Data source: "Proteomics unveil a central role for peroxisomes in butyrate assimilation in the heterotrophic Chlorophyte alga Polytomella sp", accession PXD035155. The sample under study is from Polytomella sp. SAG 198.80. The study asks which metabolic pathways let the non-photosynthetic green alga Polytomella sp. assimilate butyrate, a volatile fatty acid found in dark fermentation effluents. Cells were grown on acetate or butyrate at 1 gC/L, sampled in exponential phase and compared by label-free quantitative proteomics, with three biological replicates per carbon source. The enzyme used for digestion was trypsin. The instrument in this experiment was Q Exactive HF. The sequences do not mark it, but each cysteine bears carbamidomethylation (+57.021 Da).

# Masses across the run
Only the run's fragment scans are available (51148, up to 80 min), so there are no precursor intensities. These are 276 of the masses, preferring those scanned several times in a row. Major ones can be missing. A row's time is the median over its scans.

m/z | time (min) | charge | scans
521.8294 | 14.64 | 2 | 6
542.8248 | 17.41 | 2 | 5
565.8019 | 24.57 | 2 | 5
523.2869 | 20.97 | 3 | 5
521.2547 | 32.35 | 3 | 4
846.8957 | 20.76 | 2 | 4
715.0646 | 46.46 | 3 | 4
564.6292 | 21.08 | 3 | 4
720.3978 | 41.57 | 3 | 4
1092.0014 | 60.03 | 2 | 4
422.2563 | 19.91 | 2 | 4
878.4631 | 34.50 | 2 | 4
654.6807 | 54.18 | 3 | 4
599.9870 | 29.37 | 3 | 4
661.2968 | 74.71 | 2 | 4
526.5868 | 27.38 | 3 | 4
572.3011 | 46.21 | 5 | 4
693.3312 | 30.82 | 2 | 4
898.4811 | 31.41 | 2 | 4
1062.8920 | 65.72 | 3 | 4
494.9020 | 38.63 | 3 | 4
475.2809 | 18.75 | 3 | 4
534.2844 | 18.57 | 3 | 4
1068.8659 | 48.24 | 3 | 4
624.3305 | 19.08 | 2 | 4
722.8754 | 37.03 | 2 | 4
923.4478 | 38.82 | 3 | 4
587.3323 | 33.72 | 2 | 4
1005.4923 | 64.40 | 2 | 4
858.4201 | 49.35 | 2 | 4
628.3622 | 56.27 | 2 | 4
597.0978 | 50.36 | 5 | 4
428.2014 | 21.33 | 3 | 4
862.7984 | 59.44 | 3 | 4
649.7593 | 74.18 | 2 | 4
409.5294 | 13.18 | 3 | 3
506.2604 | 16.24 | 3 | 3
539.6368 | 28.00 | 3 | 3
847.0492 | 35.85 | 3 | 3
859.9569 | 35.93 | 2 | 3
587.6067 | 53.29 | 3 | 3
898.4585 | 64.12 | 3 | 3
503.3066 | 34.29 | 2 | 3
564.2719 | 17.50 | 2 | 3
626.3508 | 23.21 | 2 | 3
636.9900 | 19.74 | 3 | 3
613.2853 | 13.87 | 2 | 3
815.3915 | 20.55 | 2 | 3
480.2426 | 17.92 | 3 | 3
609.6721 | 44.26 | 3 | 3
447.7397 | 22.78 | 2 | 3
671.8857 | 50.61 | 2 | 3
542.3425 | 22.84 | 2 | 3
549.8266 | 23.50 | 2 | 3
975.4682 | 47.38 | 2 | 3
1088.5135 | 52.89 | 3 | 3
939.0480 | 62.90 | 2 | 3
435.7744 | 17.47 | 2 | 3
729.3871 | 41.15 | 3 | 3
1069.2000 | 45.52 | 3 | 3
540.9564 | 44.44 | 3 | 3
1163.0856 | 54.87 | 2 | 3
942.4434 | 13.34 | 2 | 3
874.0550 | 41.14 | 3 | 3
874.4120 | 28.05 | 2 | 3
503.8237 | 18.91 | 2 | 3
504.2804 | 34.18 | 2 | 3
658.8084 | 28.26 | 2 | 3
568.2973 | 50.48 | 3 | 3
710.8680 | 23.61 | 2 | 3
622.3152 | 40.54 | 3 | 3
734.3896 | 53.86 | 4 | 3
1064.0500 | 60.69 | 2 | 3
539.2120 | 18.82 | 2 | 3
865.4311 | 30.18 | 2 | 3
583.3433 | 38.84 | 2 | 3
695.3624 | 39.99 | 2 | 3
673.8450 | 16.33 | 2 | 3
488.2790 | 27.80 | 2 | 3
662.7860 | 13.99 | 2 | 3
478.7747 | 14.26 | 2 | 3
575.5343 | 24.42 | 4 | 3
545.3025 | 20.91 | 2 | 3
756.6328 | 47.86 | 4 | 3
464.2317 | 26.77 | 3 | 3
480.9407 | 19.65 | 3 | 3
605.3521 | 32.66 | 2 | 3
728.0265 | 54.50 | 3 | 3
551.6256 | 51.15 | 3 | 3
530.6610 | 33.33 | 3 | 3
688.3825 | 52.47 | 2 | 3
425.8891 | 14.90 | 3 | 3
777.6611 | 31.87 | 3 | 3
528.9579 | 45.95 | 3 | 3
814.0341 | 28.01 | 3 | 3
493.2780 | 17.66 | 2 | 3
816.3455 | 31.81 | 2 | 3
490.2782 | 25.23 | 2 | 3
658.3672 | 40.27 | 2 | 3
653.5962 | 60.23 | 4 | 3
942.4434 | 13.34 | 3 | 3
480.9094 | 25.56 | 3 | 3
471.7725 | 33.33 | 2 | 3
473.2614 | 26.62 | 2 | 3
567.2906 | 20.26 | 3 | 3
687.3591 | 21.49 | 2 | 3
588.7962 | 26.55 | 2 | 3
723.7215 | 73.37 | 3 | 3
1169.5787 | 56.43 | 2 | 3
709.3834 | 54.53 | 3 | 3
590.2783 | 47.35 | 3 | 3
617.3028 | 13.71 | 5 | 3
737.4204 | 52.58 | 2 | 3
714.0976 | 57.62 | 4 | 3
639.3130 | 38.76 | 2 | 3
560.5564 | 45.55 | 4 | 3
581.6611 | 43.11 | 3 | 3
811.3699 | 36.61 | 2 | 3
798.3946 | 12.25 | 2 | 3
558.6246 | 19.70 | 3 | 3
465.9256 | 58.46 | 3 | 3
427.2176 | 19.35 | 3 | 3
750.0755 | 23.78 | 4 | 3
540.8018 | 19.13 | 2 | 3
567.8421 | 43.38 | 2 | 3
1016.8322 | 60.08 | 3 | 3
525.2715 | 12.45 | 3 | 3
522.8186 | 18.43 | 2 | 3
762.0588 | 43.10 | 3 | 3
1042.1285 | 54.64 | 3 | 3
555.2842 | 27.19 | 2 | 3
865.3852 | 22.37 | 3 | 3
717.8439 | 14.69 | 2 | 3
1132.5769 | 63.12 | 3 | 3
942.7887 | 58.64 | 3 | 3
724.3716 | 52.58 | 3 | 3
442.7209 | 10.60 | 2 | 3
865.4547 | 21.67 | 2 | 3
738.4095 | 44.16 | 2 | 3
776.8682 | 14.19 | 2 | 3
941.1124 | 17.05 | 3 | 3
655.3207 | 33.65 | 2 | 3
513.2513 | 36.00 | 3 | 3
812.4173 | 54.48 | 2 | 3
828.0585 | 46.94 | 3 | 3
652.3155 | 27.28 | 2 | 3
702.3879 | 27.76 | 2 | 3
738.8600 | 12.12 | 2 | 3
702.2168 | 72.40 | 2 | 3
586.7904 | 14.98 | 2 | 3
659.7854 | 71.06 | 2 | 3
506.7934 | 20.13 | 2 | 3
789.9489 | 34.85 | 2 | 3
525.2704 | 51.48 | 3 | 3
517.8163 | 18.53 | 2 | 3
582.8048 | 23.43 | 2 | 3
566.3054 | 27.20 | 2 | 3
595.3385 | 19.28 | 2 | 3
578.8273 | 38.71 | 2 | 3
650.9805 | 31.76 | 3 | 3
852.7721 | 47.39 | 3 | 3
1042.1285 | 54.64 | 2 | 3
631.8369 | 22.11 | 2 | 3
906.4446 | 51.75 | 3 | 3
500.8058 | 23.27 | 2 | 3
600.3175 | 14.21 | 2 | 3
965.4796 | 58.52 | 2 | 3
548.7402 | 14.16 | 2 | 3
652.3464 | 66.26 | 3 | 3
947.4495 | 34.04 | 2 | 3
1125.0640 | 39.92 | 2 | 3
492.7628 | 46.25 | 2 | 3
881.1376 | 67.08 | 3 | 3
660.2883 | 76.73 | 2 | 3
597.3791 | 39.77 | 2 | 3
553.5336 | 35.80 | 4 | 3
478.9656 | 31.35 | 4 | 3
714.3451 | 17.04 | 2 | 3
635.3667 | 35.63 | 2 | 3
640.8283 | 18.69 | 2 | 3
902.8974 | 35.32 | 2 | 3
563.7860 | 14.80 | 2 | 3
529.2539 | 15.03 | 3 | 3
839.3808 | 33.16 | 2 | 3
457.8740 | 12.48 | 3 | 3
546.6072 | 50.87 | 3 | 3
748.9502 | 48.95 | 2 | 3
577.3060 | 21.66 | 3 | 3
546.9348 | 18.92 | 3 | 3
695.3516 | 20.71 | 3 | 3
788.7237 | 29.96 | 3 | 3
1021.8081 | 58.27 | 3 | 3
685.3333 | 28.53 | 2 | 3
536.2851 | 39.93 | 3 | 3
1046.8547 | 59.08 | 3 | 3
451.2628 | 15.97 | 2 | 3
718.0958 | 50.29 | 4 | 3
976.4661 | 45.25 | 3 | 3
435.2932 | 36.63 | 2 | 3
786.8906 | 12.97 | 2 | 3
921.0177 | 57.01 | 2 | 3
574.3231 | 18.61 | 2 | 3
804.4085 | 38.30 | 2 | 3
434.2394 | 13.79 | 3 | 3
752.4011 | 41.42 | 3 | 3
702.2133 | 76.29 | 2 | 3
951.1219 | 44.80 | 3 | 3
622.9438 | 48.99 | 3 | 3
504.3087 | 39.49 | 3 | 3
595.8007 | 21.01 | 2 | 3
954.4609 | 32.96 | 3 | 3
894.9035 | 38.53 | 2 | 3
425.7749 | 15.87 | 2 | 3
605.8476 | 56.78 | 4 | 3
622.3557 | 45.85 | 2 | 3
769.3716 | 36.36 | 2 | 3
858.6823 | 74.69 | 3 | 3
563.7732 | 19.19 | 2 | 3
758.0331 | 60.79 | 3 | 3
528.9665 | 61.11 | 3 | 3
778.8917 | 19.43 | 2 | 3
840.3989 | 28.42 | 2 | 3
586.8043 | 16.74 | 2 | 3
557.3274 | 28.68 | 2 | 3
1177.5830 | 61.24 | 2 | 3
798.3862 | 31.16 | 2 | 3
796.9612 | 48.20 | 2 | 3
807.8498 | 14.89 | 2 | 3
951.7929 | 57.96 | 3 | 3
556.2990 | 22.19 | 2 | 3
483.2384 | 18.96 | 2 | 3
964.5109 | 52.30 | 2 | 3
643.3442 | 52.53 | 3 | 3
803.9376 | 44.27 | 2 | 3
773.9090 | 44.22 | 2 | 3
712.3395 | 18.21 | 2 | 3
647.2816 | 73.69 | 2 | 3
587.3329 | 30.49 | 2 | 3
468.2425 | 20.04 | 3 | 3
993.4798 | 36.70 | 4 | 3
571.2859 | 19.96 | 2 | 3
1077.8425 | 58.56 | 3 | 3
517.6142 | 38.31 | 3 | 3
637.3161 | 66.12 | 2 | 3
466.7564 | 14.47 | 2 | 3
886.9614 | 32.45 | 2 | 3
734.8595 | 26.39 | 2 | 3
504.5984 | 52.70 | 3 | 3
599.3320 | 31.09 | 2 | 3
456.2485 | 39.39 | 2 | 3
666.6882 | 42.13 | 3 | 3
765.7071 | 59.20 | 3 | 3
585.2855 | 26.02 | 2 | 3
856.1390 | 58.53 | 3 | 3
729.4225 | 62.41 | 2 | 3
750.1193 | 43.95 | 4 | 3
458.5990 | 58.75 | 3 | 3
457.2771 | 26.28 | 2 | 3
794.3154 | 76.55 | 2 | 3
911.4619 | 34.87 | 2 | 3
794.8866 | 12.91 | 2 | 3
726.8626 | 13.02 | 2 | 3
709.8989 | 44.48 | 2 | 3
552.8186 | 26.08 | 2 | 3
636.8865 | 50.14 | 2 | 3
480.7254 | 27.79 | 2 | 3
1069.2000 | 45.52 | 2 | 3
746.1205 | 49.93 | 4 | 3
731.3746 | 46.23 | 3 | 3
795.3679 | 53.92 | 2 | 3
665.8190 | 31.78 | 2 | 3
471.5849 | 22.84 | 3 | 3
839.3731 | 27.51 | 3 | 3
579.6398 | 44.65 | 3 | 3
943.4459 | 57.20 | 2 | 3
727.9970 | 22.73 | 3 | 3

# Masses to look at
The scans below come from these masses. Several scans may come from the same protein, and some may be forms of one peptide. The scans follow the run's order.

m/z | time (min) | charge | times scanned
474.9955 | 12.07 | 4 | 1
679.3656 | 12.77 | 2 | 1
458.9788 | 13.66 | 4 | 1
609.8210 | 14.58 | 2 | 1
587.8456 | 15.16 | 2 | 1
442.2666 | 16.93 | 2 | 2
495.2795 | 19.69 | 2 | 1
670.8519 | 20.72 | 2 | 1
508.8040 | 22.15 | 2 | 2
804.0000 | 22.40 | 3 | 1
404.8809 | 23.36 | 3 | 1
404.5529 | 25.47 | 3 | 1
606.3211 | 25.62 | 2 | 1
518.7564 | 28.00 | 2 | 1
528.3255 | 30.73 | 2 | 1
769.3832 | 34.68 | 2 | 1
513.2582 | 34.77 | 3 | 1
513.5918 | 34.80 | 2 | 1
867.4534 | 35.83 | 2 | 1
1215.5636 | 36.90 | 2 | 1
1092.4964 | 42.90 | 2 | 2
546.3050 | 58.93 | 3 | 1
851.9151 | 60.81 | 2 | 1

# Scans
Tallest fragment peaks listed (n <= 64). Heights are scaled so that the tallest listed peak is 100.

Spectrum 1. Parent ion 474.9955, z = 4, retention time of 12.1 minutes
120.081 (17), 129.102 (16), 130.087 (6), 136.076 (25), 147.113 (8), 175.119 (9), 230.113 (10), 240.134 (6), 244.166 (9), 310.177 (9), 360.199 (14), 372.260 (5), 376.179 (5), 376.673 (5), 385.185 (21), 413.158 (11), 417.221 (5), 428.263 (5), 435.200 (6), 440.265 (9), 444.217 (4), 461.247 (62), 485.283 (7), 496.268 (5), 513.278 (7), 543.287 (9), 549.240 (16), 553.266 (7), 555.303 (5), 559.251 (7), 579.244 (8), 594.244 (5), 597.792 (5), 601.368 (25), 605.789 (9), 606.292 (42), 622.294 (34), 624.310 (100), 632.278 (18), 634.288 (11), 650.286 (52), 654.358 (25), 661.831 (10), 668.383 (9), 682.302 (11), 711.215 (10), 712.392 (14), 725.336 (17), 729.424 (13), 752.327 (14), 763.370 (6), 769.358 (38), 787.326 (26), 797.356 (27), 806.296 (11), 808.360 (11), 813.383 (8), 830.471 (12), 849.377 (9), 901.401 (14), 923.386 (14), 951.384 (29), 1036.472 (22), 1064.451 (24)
Peak labels:
* 147.113 = y1
* 244.166 = y2
* 372.260 = y3
* 601.368 = y5
* 729.424 = y6
* 830.471 = y7
* 129.102 = y1-H2O
* 130.087 = y1-NH3
* 712.392 = y6-NH3
* 711.215 = b6-NH3
Peptide: DNCNHSILLTQTQKPK (90%)

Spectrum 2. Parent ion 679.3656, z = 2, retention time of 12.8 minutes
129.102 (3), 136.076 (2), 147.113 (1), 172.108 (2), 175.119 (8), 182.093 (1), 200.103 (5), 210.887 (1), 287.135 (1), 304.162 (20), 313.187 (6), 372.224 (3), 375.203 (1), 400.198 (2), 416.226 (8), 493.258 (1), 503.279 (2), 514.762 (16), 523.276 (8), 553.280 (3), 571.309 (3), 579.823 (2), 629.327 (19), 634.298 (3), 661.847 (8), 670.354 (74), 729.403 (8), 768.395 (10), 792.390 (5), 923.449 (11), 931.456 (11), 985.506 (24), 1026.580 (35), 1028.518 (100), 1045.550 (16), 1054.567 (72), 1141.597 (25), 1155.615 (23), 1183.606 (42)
Peak labels:
* 175.119 = y1
* 304.162 = y2
* 629.327 = y5
* 1045.550 = y8
* 523.276 = y8^2+
* 579.823 = y9^2+
* 200.103 = b2
* 313.187 = b3
* 729.403 = b6
* 1054.567 = b9
* 1183.606 = b10
* 287.135 = y2-NH3
* 768.395 = y6-NH3
* 931.456 = y7-NH3
* 1028.518 = y8-NH3
* 514.762 = y8-NH3^2+
* 1141.597 = y9-NH3
* 571.309 = y9-NH3^2+
* 182.093 = b2-H2O
* 172.108 = a2
* 1026.580 = a9
* 1155.615 = a10
* 670.354 = precursor-H2O^2+
* 136.076 = imm Y
Peptide: QALPYRPVEER (99%)

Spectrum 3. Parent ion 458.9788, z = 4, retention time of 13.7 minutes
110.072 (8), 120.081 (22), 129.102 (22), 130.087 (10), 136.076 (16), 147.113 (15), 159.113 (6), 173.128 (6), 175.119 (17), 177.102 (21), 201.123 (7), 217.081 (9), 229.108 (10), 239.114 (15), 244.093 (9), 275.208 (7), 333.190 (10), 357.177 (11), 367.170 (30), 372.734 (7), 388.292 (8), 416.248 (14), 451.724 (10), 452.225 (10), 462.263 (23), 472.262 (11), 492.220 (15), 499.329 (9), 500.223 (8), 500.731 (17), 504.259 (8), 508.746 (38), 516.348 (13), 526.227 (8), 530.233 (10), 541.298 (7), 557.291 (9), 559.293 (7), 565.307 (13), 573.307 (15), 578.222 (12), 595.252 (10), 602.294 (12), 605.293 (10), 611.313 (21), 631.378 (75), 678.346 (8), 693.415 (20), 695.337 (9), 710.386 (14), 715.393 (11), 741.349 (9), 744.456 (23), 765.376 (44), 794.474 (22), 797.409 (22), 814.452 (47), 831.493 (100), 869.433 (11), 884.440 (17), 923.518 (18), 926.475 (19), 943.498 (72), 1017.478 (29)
Peak labels:
* 147.113 = y1
* 333.190 = y2
* 559.293 = y4
* 715.393 = y5
* 814.452 = y6
* 943.498 = y7
* 472.262 = y7^2+
* 565.307 = y9^2+
* 239.114 = b2
* 367.170 = b3
* 530.233 = b4
* 129.102 = y1-H2O
* 130.087 = y1-NH3
* 926.475 = y7-NH3
* 110.072 = imm H
* 136.076 = imm Y
Peptide: THQYSSSVEVRPEWK (99%)

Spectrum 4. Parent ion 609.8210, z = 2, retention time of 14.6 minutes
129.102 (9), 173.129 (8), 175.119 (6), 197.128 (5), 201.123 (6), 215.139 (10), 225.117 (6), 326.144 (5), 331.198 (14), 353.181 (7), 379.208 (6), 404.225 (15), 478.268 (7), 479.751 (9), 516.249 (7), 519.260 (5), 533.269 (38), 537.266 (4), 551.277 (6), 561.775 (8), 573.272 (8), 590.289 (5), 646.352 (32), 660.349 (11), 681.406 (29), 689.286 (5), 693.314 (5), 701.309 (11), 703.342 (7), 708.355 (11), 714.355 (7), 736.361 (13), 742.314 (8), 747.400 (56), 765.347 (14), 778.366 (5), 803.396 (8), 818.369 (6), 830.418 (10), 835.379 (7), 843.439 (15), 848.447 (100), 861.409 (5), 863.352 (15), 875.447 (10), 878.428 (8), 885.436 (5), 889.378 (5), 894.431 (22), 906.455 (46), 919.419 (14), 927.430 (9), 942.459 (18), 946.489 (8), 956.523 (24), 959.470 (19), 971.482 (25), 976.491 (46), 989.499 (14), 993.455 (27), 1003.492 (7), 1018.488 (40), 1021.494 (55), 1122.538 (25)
Peak labels:
* 175.119 = y1
* 404.225 = y4
* 533.269 = y5
* 646.352 = y6
* 747.400 = y7
* 848.447 = y8
* 479.751 = y9-H2O^2+
* 353.181 = b3-H2O
* 215.139 = a2
Peptide: ELQTTIEASAR (99%)
Another precursor seems to contribute: TSHWTEFPSK [z=2] - b3 326.144, y3 331.198, y4 478.268, y6 708.355, b6 742.314, b7 889.378, y7 894.431

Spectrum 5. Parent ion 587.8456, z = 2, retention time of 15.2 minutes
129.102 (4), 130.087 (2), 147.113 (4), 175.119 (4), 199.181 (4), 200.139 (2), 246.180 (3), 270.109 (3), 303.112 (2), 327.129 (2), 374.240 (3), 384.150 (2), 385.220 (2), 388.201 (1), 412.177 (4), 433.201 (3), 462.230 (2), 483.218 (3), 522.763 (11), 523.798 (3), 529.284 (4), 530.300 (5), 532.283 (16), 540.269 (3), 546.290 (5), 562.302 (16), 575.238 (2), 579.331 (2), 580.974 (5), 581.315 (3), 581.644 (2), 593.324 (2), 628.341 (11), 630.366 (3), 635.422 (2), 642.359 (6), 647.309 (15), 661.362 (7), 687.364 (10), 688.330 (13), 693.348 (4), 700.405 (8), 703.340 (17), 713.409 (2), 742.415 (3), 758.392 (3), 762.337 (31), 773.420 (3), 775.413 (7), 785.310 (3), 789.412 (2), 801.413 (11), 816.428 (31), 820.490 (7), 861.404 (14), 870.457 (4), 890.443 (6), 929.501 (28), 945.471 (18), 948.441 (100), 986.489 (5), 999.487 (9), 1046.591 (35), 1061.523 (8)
Peak labels:
* 147.113 = y1
* 246.180 = y2
* 635.422 = y5
* 820.490 = y7
* 1046.591 = y9
* 523.798 = y9^2+
* 540.269 = b5
* 703.340 = b6
* 816.428 = b7
* 929.501 = b8
* 129.102 = y1-H2O
* 130.087 = y1-NH3
* 579.331 = precursor-NH3^2+
* 688.330 = internal PEGQYL
Peptide: KPEGQYLLVK (99%)

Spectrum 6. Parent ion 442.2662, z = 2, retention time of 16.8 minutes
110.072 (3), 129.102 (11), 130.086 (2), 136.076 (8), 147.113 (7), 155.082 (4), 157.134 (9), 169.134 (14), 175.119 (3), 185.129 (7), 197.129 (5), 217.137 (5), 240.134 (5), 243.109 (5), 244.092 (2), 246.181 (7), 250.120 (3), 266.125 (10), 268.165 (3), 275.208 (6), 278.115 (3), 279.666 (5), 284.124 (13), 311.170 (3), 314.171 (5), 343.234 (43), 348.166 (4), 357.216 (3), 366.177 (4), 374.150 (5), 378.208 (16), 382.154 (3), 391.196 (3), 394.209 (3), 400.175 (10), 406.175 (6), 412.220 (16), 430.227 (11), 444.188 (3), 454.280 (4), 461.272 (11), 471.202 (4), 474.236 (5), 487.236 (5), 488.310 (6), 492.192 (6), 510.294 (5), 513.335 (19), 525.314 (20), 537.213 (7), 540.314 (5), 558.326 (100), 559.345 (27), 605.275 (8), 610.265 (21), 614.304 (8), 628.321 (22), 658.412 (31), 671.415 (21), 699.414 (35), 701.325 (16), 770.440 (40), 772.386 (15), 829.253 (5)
Peak labels:
* 147.113 = y1
* 246.181 = y2
* 343.234 = y3
* 513.335 = y5
* 770.440 = y8
* 185.129 = b2
* 129.102 = y1-H2O
* 130.086 = y1-NH3
* 157.134 = a2
* 244.092 = internal ADG
* 268.165 = internal GLP
Peptide: LAADGLPVK (90%)

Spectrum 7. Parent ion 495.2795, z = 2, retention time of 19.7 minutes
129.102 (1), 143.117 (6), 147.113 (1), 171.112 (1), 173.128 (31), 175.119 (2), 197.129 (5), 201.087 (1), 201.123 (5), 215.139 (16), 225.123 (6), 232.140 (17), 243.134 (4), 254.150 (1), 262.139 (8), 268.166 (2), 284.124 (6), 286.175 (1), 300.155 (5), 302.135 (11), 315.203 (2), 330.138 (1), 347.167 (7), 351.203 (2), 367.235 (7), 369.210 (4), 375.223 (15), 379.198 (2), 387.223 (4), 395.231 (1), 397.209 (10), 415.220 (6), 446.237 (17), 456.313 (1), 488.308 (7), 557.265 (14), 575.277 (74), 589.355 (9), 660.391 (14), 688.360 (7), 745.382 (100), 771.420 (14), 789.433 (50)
Peak labels:
* 147.113 = y1
* 262.139 = y2
* 375.223 = y3
* 488.308 = y4
* 589.355 = y5
* 660.391 = y6
* 789.433 = y7
* 201.123 = b2
* 129.102 = y1-H2O
* 286.175 = y5-H2O^2+
* 771.420 = y7-H2O
* 173.128 = a2
* 284.124 = internal EAT-H2O
* 302.135 = internal EAT
* 415.220 = internal IEAT
Peptide: SIEATIIDK (99%)

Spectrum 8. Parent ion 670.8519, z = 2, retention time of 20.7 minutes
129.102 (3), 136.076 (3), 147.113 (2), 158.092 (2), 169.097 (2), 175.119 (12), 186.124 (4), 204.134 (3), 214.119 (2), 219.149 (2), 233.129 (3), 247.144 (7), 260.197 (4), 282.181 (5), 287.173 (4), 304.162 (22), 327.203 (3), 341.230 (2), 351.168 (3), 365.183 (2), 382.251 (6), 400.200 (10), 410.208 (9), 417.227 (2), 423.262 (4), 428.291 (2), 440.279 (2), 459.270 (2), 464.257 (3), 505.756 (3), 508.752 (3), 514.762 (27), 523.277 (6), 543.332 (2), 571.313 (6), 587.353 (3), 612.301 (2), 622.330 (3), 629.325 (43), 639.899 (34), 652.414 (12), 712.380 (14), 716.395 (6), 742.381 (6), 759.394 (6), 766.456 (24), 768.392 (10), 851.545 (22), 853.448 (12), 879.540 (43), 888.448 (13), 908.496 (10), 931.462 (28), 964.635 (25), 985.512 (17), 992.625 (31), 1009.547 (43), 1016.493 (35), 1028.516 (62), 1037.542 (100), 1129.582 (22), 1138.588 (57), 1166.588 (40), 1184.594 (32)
Against scan 2, this peptide measures about 17.03 Da lighter. Recurring here: scan 2's y1, y2, y5 and y8^2+. Shifted by that mass: that scan's b6 to 712.380, b9 to 1037.542, b10 to 1166.588.
Peak labels:
* 175.119 = y1
* 304.162 = y2
* 629.325 = y5
* 523.277 = y8^2+
* 712.380 = b6
* 908.496 = b8
* 1037.542 = b9
* 1166.588 = b10
* 158.092 = y1-NH3
* 612.301 = y5-NH3
* 768.392 = y6-NH3
* 931.462 = y7-NH3
* 1028.516 = y8-NH3
* 514.762 = y8-NH3^2+
* 1009.547 = a9
* 1138.588 = a10
* 282.181 = internal ALP
* 417.227 = internal PYR
* 136.076 = imm Y
Peptide: (pyro)-QALPYRPVEER (99%)

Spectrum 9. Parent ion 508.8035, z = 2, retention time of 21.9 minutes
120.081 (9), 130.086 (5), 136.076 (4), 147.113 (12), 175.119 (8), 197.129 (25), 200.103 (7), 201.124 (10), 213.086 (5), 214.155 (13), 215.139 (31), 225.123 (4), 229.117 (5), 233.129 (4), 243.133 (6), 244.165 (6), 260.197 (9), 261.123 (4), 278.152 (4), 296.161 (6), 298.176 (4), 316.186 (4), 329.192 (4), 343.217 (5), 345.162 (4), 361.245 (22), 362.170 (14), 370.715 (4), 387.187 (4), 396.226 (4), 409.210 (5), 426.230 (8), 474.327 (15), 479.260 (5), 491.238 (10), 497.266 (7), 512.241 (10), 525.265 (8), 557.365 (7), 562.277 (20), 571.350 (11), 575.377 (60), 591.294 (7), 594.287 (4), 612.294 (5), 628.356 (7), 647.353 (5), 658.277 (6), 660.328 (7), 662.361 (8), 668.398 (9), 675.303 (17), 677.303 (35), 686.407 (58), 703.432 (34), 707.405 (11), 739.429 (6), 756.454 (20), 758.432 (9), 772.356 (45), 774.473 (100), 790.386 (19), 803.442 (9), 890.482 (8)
Peak labels:
* 147.113 = y1
* 260.197 = y2
* 361.245 = y3
* 474.327 = y4
* 575.377 = y5
* 703.432 = y6
* 774.473 = y7
* 243.133 = b2
* 130.086 = y1-NH3
* 557.365 = y5-H2O
* 686.407 = y6-NH3
* 343.217 = y6-H2O^2+
* 756.454 = y7-H2O
* 225.123 = b2-H2O
* 296.161 = b3-H2O
* 525.265 = b5-H2O
* 215.139 = a2
* 200.103 = internal AQ
* 298.176 = internal TLT-H2O
* 316.186 = internal TLT
Peptide: ELAQTLTLK (99%)

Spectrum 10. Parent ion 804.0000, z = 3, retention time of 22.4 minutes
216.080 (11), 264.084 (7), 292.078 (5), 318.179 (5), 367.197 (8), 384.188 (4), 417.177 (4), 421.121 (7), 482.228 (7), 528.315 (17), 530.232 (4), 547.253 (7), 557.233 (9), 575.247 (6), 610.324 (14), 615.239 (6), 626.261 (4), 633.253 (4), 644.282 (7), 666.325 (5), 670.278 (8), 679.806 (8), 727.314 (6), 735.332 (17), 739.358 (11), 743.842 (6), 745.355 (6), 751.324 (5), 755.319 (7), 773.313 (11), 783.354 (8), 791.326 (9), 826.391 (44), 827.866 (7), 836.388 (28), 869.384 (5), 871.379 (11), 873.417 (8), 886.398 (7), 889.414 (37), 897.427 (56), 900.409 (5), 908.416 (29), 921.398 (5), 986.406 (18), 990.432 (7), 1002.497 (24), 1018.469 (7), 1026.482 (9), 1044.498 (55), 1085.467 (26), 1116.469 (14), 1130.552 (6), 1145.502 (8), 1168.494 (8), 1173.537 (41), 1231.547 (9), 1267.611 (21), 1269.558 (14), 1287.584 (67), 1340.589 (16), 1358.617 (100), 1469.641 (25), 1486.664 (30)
Peak labels:
* 318.179 = y3
* 528.315 = y5
* 745.355 = y7
* 889.414 = y9
* 1002.497 = y10
* 1130.552 = y11
* 1267.611 = y12
* 836.388 = y15^2+
* 292.078 = b2
* 421.121 = b3
* 827.866 = y15-NH3^2+
* 1116.469 = y20-H2O^2+
* 264.084 = a2
Peptide: CMECGTPFCHQIGSGCPLGNK (99%)

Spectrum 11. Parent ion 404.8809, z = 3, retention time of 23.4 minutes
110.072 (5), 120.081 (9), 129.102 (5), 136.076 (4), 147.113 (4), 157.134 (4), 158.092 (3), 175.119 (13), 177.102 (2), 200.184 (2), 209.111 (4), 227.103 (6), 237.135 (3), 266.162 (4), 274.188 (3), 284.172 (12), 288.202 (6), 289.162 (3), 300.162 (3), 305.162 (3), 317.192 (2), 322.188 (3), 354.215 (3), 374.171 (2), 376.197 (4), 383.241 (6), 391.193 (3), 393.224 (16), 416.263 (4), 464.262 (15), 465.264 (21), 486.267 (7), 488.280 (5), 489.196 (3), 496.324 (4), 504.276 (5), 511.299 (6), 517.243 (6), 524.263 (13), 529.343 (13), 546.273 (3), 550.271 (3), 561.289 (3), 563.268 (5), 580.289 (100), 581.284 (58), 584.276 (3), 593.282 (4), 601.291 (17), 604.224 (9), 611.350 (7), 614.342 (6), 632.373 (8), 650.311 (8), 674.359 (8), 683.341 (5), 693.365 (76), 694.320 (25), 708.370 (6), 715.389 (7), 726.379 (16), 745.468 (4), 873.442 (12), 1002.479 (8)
Peak labels:
* 147.113 = y1
* 284.172 = y2
* 383.241 = y3
* 496.324 = y4
* 611.350 = y5
* 726.379 = y6
* 873.442 = y7
* 1002.479 = y8
* 550.271 = y9^2+
* 129.102 = y1-H2O
* 266.162 = y2-H2O
* 708.370 = y6-H2O
* 584.276 = b5-H2O
* 110.072 = imm H
* 120.081 = imm F
Peptide: IPEFN(deam)DLVHK (90%)

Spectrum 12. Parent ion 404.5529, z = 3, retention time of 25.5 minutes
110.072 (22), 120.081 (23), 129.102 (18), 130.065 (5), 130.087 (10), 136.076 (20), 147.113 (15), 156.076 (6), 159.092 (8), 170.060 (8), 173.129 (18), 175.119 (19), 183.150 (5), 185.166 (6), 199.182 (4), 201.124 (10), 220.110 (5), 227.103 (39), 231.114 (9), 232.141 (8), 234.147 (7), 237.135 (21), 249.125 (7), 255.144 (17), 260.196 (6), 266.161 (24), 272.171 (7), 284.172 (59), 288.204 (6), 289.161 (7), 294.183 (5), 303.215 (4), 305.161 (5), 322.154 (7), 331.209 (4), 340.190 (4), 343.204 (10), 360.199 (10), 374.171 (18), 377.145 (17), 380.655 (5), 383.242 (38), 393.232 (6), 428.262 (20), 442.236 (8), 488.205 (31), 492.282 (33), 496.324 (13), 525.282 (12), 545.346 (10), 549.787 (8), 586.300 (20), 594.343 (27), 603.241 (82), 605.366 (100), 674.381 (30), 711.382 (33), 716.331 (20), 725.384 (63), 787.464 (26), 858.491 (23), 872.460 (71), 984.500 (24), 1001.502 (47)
Against scan 11, the neutral mass is about 0.98 Da lighter. The peaks in common include that scan's y1, y2, y3 and y4. Moved by the same mass, divided by the ion's charge: that scan's y6 to 725.384, y7 to 872.460, y8 to 1001.502, y9^2+ to 549.787.
Peak labels:
* 147.113 = y1
* 284.172 = y2
* 383.242 = y3
* 496.324 = y4
* 725.384 = y6
* 872.460 = y7
* 1001.502 = y8
* 549.787 = y9^2+
* 340.190 = b3
* 716.331 = b6
* 129.102 = y1-H2O
* 130.087 = y1-NH3
* 266.161 = y2-H2O
* 183.150 = a2
* 374.171 = internal PEF
* 377.145 = internal FND
* 603.241 = internal PEFND
* 110.072 = imm H
* 120.081 = imm F
Peptide: IPEFNDLVHK (99%)

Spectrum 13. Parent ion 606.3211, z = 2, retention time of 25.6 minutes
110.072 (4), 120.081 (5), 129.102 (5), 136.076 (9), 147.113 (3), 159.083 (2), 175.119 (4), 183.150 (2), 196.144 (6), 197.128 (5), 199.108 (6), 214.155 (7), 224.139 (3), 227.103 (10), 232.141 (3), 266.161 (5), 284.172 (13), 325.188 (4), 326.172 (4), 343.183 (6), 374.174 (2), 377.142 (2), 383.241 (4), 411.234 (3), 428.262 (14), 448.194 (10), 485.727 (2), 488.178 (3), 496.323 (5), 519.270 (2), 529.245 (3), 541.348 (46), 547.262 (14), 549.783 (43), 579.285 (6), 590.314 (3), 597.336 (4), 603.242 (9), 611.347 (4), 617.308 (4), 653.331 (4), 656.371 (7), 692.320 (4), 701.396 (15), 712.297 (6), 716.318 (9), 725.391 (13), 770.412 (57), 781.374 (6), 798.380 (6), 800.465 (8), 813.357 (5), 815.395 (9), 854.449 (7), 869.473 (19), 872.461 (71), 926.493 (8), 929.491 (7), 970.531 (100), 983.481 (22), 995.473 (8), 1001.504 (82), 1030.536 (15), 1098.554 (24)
The same neutral mass as scan 12, in a different charge state and at about the same time. Shared peaks include that scan's y1, y2, y3, y4, y6, y7, y8 and y9^2+.
Peak labels:
* 147.113 = y1
* 284.172 = y2
* 383.241 = y3
* 496.323 = y4
* 611.347 = y5
* 725.391 = y6
* 872.461 = y7
* 1001.504 = y8
* 1098.554 = y9
* 549.783 = y9^2+
* 716.318 = b6
* 129.102 = y1-H2O
* 266.161 = y2-H2O
* 854.449 = y7-H2O
* 983.481 = y8-H2O
* 183.150 = a2
* 377.142 = internal FND
* 603.242 = internal PEFND
* 110.072 = imm H
* 120.081 = imm F
Peptide: IPEFNDLVHK (99%)

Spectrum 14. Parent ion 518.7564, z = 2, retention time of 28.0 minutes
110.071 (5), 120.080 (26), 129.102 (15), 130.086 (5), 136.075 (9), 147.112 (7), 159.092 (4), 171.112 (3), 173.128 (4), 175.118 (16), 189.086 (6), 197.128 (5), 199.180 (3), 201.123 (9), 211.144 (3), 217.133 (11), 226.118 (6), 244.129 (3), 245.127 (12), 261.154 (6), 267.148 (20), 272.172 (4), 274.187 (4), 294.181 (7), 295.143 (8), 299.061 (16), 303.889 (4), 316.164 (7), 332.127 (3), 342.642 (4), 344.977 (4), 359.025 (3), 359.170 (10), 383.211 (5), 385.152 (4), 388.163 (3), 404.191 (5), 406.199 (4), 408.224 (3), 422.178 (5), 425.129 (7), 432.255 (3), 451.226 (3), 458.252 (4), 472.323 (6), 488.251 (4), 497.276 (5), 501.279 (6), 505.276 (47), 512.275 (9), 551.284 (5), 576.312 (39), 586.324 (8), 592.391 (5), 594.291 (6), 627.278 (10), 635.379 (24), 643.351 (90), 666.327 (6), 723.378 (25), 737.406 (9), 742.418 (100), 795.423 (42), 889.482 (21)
Peak labels:
* 147.112 = y1
* 261.154 = y2
* 408.224 = y3
* 505.276 = y4
* 576.312 = y5
* 723.378 = y6
* 129.102 = y1-H2O
* 130.086 = y1-NH3
* 244.129 = y2-NH3
* 488.251 = y4-NH3
* 189.086 = a2
* 316.164 = internal PFA
* 359.170 = internal PFN
* 120.080 = imm F
Peptide: DTPFAPFNK (99%)

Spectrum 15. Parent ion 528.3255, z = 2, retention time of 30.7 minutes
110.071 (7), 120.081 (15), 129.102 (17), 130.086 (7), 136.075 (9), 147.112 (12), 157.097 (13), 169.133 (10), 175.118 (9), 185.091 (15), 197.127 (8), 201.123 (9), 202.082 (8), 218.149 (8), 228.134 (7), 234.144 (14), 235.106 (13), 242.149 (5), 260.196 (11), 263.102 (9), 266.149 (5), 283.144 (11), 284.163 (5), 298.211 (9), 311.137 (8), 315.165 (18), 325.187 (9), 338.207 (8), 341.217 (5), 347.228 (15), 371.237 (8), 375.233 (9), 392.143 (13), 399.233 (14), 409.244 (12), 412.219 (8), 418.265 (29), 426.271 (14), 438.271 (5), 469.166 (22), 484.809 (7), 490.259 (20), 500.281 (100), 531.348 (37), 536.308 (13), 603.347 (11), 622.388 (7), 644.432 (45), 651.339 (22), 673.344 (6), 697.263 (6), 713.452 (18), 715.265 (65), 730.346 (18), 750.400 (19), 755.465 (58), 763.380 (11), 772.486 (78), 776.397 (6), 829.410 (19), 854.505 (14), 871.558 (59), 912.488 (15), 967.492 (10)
Peak labels:
* 147.112 = y1
* 234.144 = y2
* 347.228 = y3
* 418.265 = y4
* 531.348 = y5
* 644.432 = y6
* 772.486 = y7
* 871.558 = y8
* 484.809 = y9^2+
* 185.091 = b2
* 284.163 = b3
* 412.219 = b4
* 129.102 = y1-H2O
* 130.086 = y1-NH3
* 755.465 = y7-NH3
* 266.149 = b3-H2O
* 157.097 = a2
* 298.211 = internal ILA
* 325.187 = internal PVQ
* 341.217 = internal VQI
* 426.271 = internal QILA
* 438.271 = internal PVQI
* 622.388 = internal PVQILA
Peptide: SPVQILALSK (99%)

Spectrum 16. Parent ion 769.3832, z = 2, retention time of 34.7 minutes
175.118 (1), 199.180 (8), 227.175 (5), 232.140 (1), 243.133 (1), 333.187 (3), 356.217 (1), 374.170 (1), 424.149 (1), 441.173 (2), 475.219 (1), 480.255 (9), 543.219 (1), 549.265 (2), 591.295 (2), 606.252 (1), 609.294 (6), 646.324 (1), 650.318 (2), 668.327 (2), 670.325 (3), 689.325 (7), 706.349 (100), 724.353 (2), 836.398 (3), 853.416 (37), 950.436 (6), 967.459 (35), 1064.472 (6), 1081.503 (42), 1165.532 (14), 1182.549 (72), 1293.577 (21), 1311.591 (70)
Peak labels:
* 175.118 = y1
* 232.140 = y2
* 333.187 = y3
* 480.255 = y4
* 609.294 = y5
* 706.349 = y6
* 853.416 = y7
* 967.459 = y8
* 1081.503 = y9
* 1182.549 = y10
* 1311.591 = y11
* 227.175 = b2
* 356.217 = b3
* 689.325 = y6-NH3
* 836.398 = y7-NH3
* 950.436 = y8-NH3
* 1064.472 = y9-NH3
* 1165.532 = y10-NH3
* 1293.577 = y11-H2O
* 668.327 = b6-NH3
* 199.180 = a2
* 243.133 = internal LE
* 374.170 = internal FPE
* 475.219 = internal PEFT
Peptide: LLETNNFPEFTGR (99%)

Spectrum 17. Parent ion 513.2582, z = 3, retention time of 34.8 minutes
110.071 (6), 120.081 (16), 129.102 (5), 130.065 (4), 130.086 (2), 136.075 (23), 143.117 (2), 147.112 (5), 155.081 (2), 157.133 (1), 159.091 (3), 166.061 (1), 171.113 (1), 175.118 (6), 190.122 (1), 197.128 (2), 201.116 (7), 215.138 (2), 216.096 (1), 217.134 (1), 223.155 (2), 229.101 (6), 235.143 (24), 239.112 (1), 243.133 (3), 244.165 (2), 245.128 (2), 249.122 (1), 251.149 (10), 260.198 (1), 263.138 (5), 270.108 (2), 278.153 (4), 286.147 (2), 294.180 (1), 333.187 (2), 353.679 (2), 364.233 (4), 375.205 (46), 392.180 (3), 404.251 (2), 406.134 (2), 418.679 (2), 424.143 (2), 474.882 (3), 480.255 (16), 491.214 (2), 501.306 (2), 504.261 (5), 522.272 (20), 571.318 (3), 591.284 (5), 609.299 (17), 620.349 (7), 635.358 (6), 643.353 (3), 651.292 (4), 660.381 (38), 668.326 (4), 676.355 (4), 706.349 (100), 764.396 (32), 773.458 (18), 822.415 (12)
The same neutral mass as scan 16, at another charge and at about the same time. Shared peaks include scan 16's y1, y3, y4, y5 and y6.
Peak labels:
* 175.118 = y1
* 333.187 = y3
* 480.255 = y4
* 609.299 = y5
* 706.349 = y6
* 353.679 = y6^2+
* 591.284 = y5-H2O
* 668.326 = b6-NH3
* 120.081 = imm F
Peptide: LLETNNFPEFTGR (99%)

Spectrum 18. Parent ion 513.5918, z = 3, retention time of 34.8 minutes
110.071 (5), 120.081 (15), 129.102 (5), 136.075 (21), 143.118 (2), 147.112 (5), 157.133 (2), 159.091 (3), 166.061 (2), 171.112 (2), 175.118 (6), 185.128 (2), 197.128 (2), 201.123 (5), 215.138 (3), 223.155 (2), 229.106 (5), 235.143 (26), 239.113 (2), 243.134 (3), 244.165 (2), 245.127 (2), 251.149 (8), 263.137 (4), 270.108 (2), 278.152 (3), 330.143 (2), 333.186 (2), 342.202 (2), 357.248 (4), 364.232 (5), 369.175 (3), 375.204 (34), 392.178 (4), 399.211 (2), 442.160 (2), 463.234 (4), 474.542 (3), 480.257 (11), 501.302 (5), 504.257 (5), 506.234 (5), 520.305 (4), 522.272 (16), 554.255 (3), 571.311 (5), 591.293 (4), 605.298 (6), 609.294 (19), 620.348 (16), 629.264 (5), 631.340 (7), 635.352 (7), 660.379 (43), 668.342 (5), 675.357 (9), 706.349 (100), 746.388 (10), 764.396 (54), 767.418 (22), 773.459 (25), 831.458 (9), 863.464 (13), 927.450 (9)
Peak labels:
* 175.118 = y1
* 333.186 = y3
* 480.257 = y4
* 609.294 = y5
* 706.349 = y6
* 571.311 = b5
* 463.234 = y4-NH3
* 591.293 = y5-H2O
* 120.081 = imm F
Peptide: LLETNNFPEFTGR at M+1 (90%); alternatively LLETNN(deam)FPEFTGR (5%)
The extra dalton could be deamidation or an isotope peak.

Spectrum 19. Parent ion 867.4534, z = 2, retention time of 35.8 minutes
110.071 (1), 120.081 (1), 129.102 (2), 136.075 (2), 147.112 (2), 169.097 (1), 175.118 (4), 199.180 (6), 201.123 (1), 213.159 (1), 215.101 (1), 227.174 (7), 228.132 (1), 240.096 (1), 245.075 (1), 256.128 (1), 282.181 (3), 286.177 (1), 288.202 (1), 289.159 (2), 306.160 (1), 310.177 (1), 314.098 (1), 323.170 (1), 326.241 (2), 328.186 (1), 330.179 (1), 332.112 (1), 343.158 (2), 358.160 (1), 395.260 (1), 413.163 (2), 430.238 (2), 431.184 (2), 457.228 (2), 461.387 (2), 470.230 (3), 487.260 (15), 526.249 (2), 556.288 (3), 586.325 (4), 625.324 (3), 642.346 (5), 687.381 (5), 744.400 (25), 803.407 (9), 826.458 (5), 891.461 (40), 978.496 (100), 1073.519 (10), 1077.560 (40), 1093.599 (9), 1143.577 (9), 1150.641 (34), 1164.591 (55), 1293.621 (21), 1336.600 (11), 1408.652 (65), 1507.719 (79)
Peak labels:
* 175.118 = y1
* 430.238 = y4
* 487.260 = y5
* 586.325 = y6
* 687.381 = y7
* 744.400 = y8
* 891.461 = y9
* 978.496 = y10
* 1077.560 = y11
* 1164.591 = y12
* 1293.621 = y13
* 1408.652 = y14
* 1507.719 = y15
* 227.174 = b2
* 326.241 = b3
* 470.230 = y5-NH3
* 199.180 = a2
* 201.123 = internal TV
* 213.159 = internal IV
* 215.101 = internal VD
* 245.075 = internal DE
* 256.128 = internal GPT
* 328.186 = internal IVD
* 457.228 = internal IVDE
* 120.081 = imm F
Peptide: LIVDESVSFGTVGPTGR (99%)

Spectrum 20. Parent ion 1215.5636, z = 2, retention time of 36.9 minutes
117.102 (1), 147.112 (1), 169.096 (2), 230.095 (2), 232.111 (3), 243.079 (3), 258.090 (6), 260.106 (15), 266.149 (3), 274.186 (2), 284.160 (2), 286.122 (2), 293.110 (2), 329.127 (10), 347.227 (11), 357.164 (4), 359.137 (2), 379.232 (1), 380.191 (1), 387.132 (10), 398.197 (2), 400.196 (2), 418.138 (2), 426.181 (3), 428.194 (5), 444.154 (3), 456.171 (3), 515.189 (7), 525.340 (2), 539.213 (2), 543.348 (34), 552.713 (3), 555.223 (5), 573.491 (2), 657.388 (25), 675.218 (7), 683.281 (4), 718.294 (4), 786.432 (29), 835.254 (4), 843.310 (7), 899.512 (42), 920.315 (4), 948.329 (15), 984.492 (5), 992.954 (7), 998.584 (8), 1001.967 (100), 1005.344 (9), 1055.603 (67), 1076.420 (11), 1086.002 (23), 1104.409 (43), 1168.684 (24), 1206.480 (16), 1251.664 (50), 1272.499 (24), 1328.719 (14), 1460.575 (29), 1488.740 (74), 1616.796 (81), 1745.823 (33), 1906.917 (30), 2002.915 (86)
Peak labels:
* 147.112 = y1
* 347.227 = y3
* 543.348 = y5
* 657.388 = y6
* 786.432 = y7
* 899.512 = y8
* 998.584 = y9
* 1055.603 = y10
* 1168.684 = y11
* 1328.719 = y12
* 1488.740 = y13
* 1616.796 = y15
* 1745.823 = y16
* 2002.915 = y18
* 1001.967 = y18^2+
* 1086.002 = y20^2+
* 260.106 = b2
* 428.194 = b4
* 525.340 = y5-H2O
* 992.954 = y18-H2O^2+
* 232.111 = a2
* 400.196 = a4
* 169.096 = internal PA
* 230.095 = internal CP-CO
* 258.090 = internal CP
* 266.149 = internal PAP
* 284.160 = internal PVS
* 329.127 = internal CPA
* 387.132 = internal PCE
* 418.138 = internal CEGA
* 426.181 = internal CPAP
* 444.154 = internal PCEG
* 515.189 = internal PCEGA
* 555.223 = internal PAPCE
* 675.218 = internal PCEGAC
Peptide: VCPAPCEGACCLGVIENPVSIK (99%)

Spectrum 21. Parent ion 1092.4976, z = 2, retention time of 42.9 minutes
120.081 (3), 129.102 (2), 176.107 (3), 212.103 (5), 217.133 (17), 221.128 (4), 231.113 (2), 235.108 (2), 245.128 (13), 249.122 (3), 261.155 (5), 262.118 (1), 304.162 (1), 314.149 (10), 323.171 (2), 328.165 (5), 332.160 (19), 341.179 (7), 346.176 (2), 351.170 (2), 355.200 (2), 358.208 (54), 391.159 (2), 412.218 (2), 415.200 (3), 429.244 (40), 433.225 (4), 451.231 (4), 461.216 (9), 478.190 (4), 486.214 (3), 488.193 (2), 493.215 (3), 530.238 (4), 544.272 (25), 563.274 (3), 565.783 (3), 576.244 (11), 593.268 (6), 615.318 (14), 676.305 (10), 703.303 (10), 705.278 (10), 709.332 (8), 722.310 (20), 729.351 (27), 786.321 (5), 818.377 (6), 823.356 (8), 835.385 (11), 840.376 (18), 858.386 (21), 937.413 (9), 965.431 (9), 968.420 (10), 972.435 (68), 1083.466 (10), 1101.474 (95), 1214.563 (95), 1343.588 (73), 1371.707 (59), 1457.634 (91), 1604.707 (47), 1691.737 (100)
Peak labels:
* 261.155 = y2
* 358.208 = y3
* 429.244 = y4
* 544.272 = y5
* 615.318 = y6
* 729.351 = y7
* 858.386 = y8
* 972.435 = y9
* 1101.474 = y10
* 1214.563 = y11
* 1343.588 = y12
* 1457.634 = y13
* 1604.707 = y14
* 1691.737 = y15
* 249.122 = b2
* 346.176 = b3
* 129.102 = y1-H2O
* 341.179 = y3-NH3
* 412.218 = y4-NH3
* 840.376 = y8-H2O
* 1083.466 = y10-H2O
* 231.113 = b2-H2O
* 328.165 = b3-H2O
* 709.332 = b6-H2O
* 221.128 = a2
* 212.103 = internal PN
* 217.133 = internal PF-CO
* 235.108 = internal FS
* 245.128 = internal PF
* 262.118 = internal FN
* 314.149 = internal PFS-H2O
* 332.160 = internal PFS
* 391.159 = internal FNE
* 478.190 = internal SFNE
* 486.214 = internal NELE
* 593.268 = internal PFSFN
* 722.310 = internal PFSFNE
* 120.081 = imm F
Peptide: FTPFSFNELENENADAPNK (99%)

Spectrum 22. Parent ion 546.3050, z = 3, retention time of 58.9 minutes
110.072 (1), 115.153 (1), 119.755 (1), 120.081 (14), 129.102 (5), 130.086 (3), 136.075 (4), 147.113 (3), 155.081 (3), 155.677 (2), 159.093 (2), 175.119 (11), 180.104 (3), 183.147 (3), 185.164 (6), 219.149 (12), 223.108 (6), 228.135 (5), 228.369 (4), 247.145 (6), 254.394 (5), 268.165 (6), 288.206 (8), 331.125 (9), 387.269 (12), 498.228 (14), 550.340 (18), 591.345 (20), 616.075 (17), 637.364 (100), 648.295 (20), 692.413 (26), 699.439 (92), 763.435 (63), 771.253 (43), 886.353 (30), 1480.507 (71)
Peak labels:
* 147.113 = y1
* 591.345 = y5
* 692.413 = y6
* 763.435 = y7
* 247.145 = b2
* 648.295 = b6
* 129.102 = y1-H2O
* 130.086 = y1-NH3
* 699.439 = y7-CH4SO
* 219.149 = a2
* 331.125 = internal TDN
* 120.081 = imm F
Peptide: VFATDNLIATLM(ox)AIK (90%)

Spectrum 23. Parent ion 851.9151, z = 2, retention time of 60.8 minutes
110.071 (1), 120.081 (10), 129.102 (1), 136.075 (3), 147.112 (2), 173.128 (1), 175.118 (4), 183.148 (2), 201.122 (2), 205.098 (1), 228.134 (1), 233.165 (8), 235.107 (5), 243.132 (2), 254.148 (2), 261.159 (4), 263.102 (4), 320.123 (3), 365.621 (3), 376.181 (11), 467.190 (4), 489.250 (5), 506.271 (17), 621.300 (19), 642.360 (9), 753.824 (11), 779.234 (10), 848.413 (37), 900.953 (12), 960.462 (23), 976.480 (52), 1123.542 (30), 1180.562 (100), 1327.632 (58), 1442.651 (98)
Peak labels:
* 175.118 = y1
* 506.271 = y3
* 621.300 = y4
* 848.413 = y6
* 976.480 = y7
* 1123.542 = y8
* 1180.562 = y9
* 1327.632 = y10
* 1442.651 = y11
* 261.159 = b2
* 376.181 = b3
* 489.250 = y3-NH3
* 233.165 = a2
* 228.134 = internal NI
* 235.107 = internal FD-CO
* 263.102 = internal FD
* 320.123 = internal DFG
* 467.190 = internal FDFG
* 120.081 = imm F
Peptide: IFDFGFQNIDLW(diox)R (90%)

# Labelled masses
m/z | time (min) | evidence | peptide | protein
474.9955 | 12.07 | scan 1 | DNCNHSILLTQTQKPK | Eukaryotic translation initiation factor 3 subunit 7 (A0A7S0YMD9)
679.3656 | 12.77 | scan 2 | QALPYRPVEER | Glutamate synthase (A0A7S0VFS1)
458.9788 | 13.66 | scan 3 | THQYSSSVEVRPEWK | Eukaryotic translation initiation factor 3 subunit 7 (A0A7S0YMD9)
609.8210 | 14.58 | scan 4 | ELQTTIEASAR | V-type proton ATPase subunit a (A0A7S0VDC6)
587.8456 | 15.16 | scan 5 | KPEGQYLLVK | Eukaryotic translation initiation factor 3 subunit 7 (A0A7S0YMD9)
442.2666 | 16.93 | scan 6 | LAADGLPVK | Glutamate synthase (A0A7S0VFS1)
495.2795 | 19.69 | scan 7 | SIEATIIDK | Glutamate synthase (A0A7S0VFS1)
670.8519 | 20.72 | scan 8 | (pyro)-QALPYRPVEER | Glutamate synthase (A0A7S0VFS1)
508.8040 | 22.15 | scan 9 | ELAQTLTLK | Eukaryotic translation initiation factor 3 subunit 7 (A0A7S0YMD9)
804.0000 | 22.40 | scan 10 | CMECGTPFCHQIGSGCPLGNK | Glutamate synthase (A0A7S0VFS1)
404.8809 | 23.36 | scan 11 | IPEFN(deam)DLVHK | Glutamate synthase (A0A7S0VFS1)
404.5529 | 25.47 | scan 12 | IPEFNDLVHK | Glutamate synthase (A0A7S0VFS1)
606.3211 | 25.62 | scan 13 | IPEFNDLVHK | Glutamate synthase (A0A7S0VFS1)
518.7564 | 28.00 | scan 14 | DTPFAPFNK | Eukaryotic translation initiation factor 3 subunit 7 (A0A7S0YMD9)
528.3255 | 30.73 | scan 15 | SPVQILALSK | serine C-palmitoyltransferase (A0A7S0VX77)
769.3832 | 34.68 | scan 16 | LLETNNFPEFTGR | Glutamate synthase (A0A7S0VFS1)
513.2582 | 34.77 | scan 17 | LLETNNFPEFTGR | Glutamate synthase (A0A7S0VFS1)
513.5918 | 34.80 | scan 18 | LLETNNFPEFTGR at M+1 | Glutamate synthase (A0A7S0VFS1)
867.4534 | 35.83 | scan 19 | LIVDESVSFGTVGPTGR | serine C-palmitoyltransferase (A0A7S0VX77)
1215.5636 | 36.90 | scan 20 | VCPAPCEGACCLGVIENPVSIK | Glutamate synthase (A0A7S0VFS1)
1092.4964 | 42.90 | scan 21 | FTPFSFNELENENADAPNK | V-type proton ATPase subunit a (A0A7S0VDC6)
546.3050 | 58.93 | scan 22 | VFATDNLIATLM(ox)AIK | Eukaryotic translation initiation factor 3 subunit 7 (A0A7S0YMD9)
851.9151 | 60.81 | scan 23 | IFDFGFQNIDLW(diox)R | V-type proton ATPase subunit a (A0A7S0VDC6)

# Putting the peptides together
- Scans 1, 3, 5, 9, 14 and 22: 6 peptides of Eukaryotic translation initiation factor 3 subunit 7 (PPAR00522_LOCUS16816, A0A7S0YMD9, Polytomella parva). These scans cover residues 28-36, 139-153, 229-243, 437-461 and 479-488 of its 526 residues.
- Scans 2, 6, 7, 8, 10, 11, 12, 13, 16, 17, 18 and 20: 7 peptides of Glutamate synthase (PPAR00522_LOCUS19646, A0A7S0VFS1, Polytomella parva). These scans cover residues 5-13, 44-54, 85-115 and 125-168 of its 538 residues.
- Scans 4, 21 and 23: 3 peptides of V-type proton ATPase subunit a (PPAR00522_LOCUS18692, A0A7S0VDC6, Polytomella parva). These scans cover residues 10-22, 286-296 and 848-866 of its 868 residues.
- Scans 15 and 19: 2 peptides of serine C-palmitoyltransferase (PPAR00522_LOCUS22142, A0A7S0VX77, Polytomella parva). These scans cover residues 306-322 and 450-459 of its 628 residues.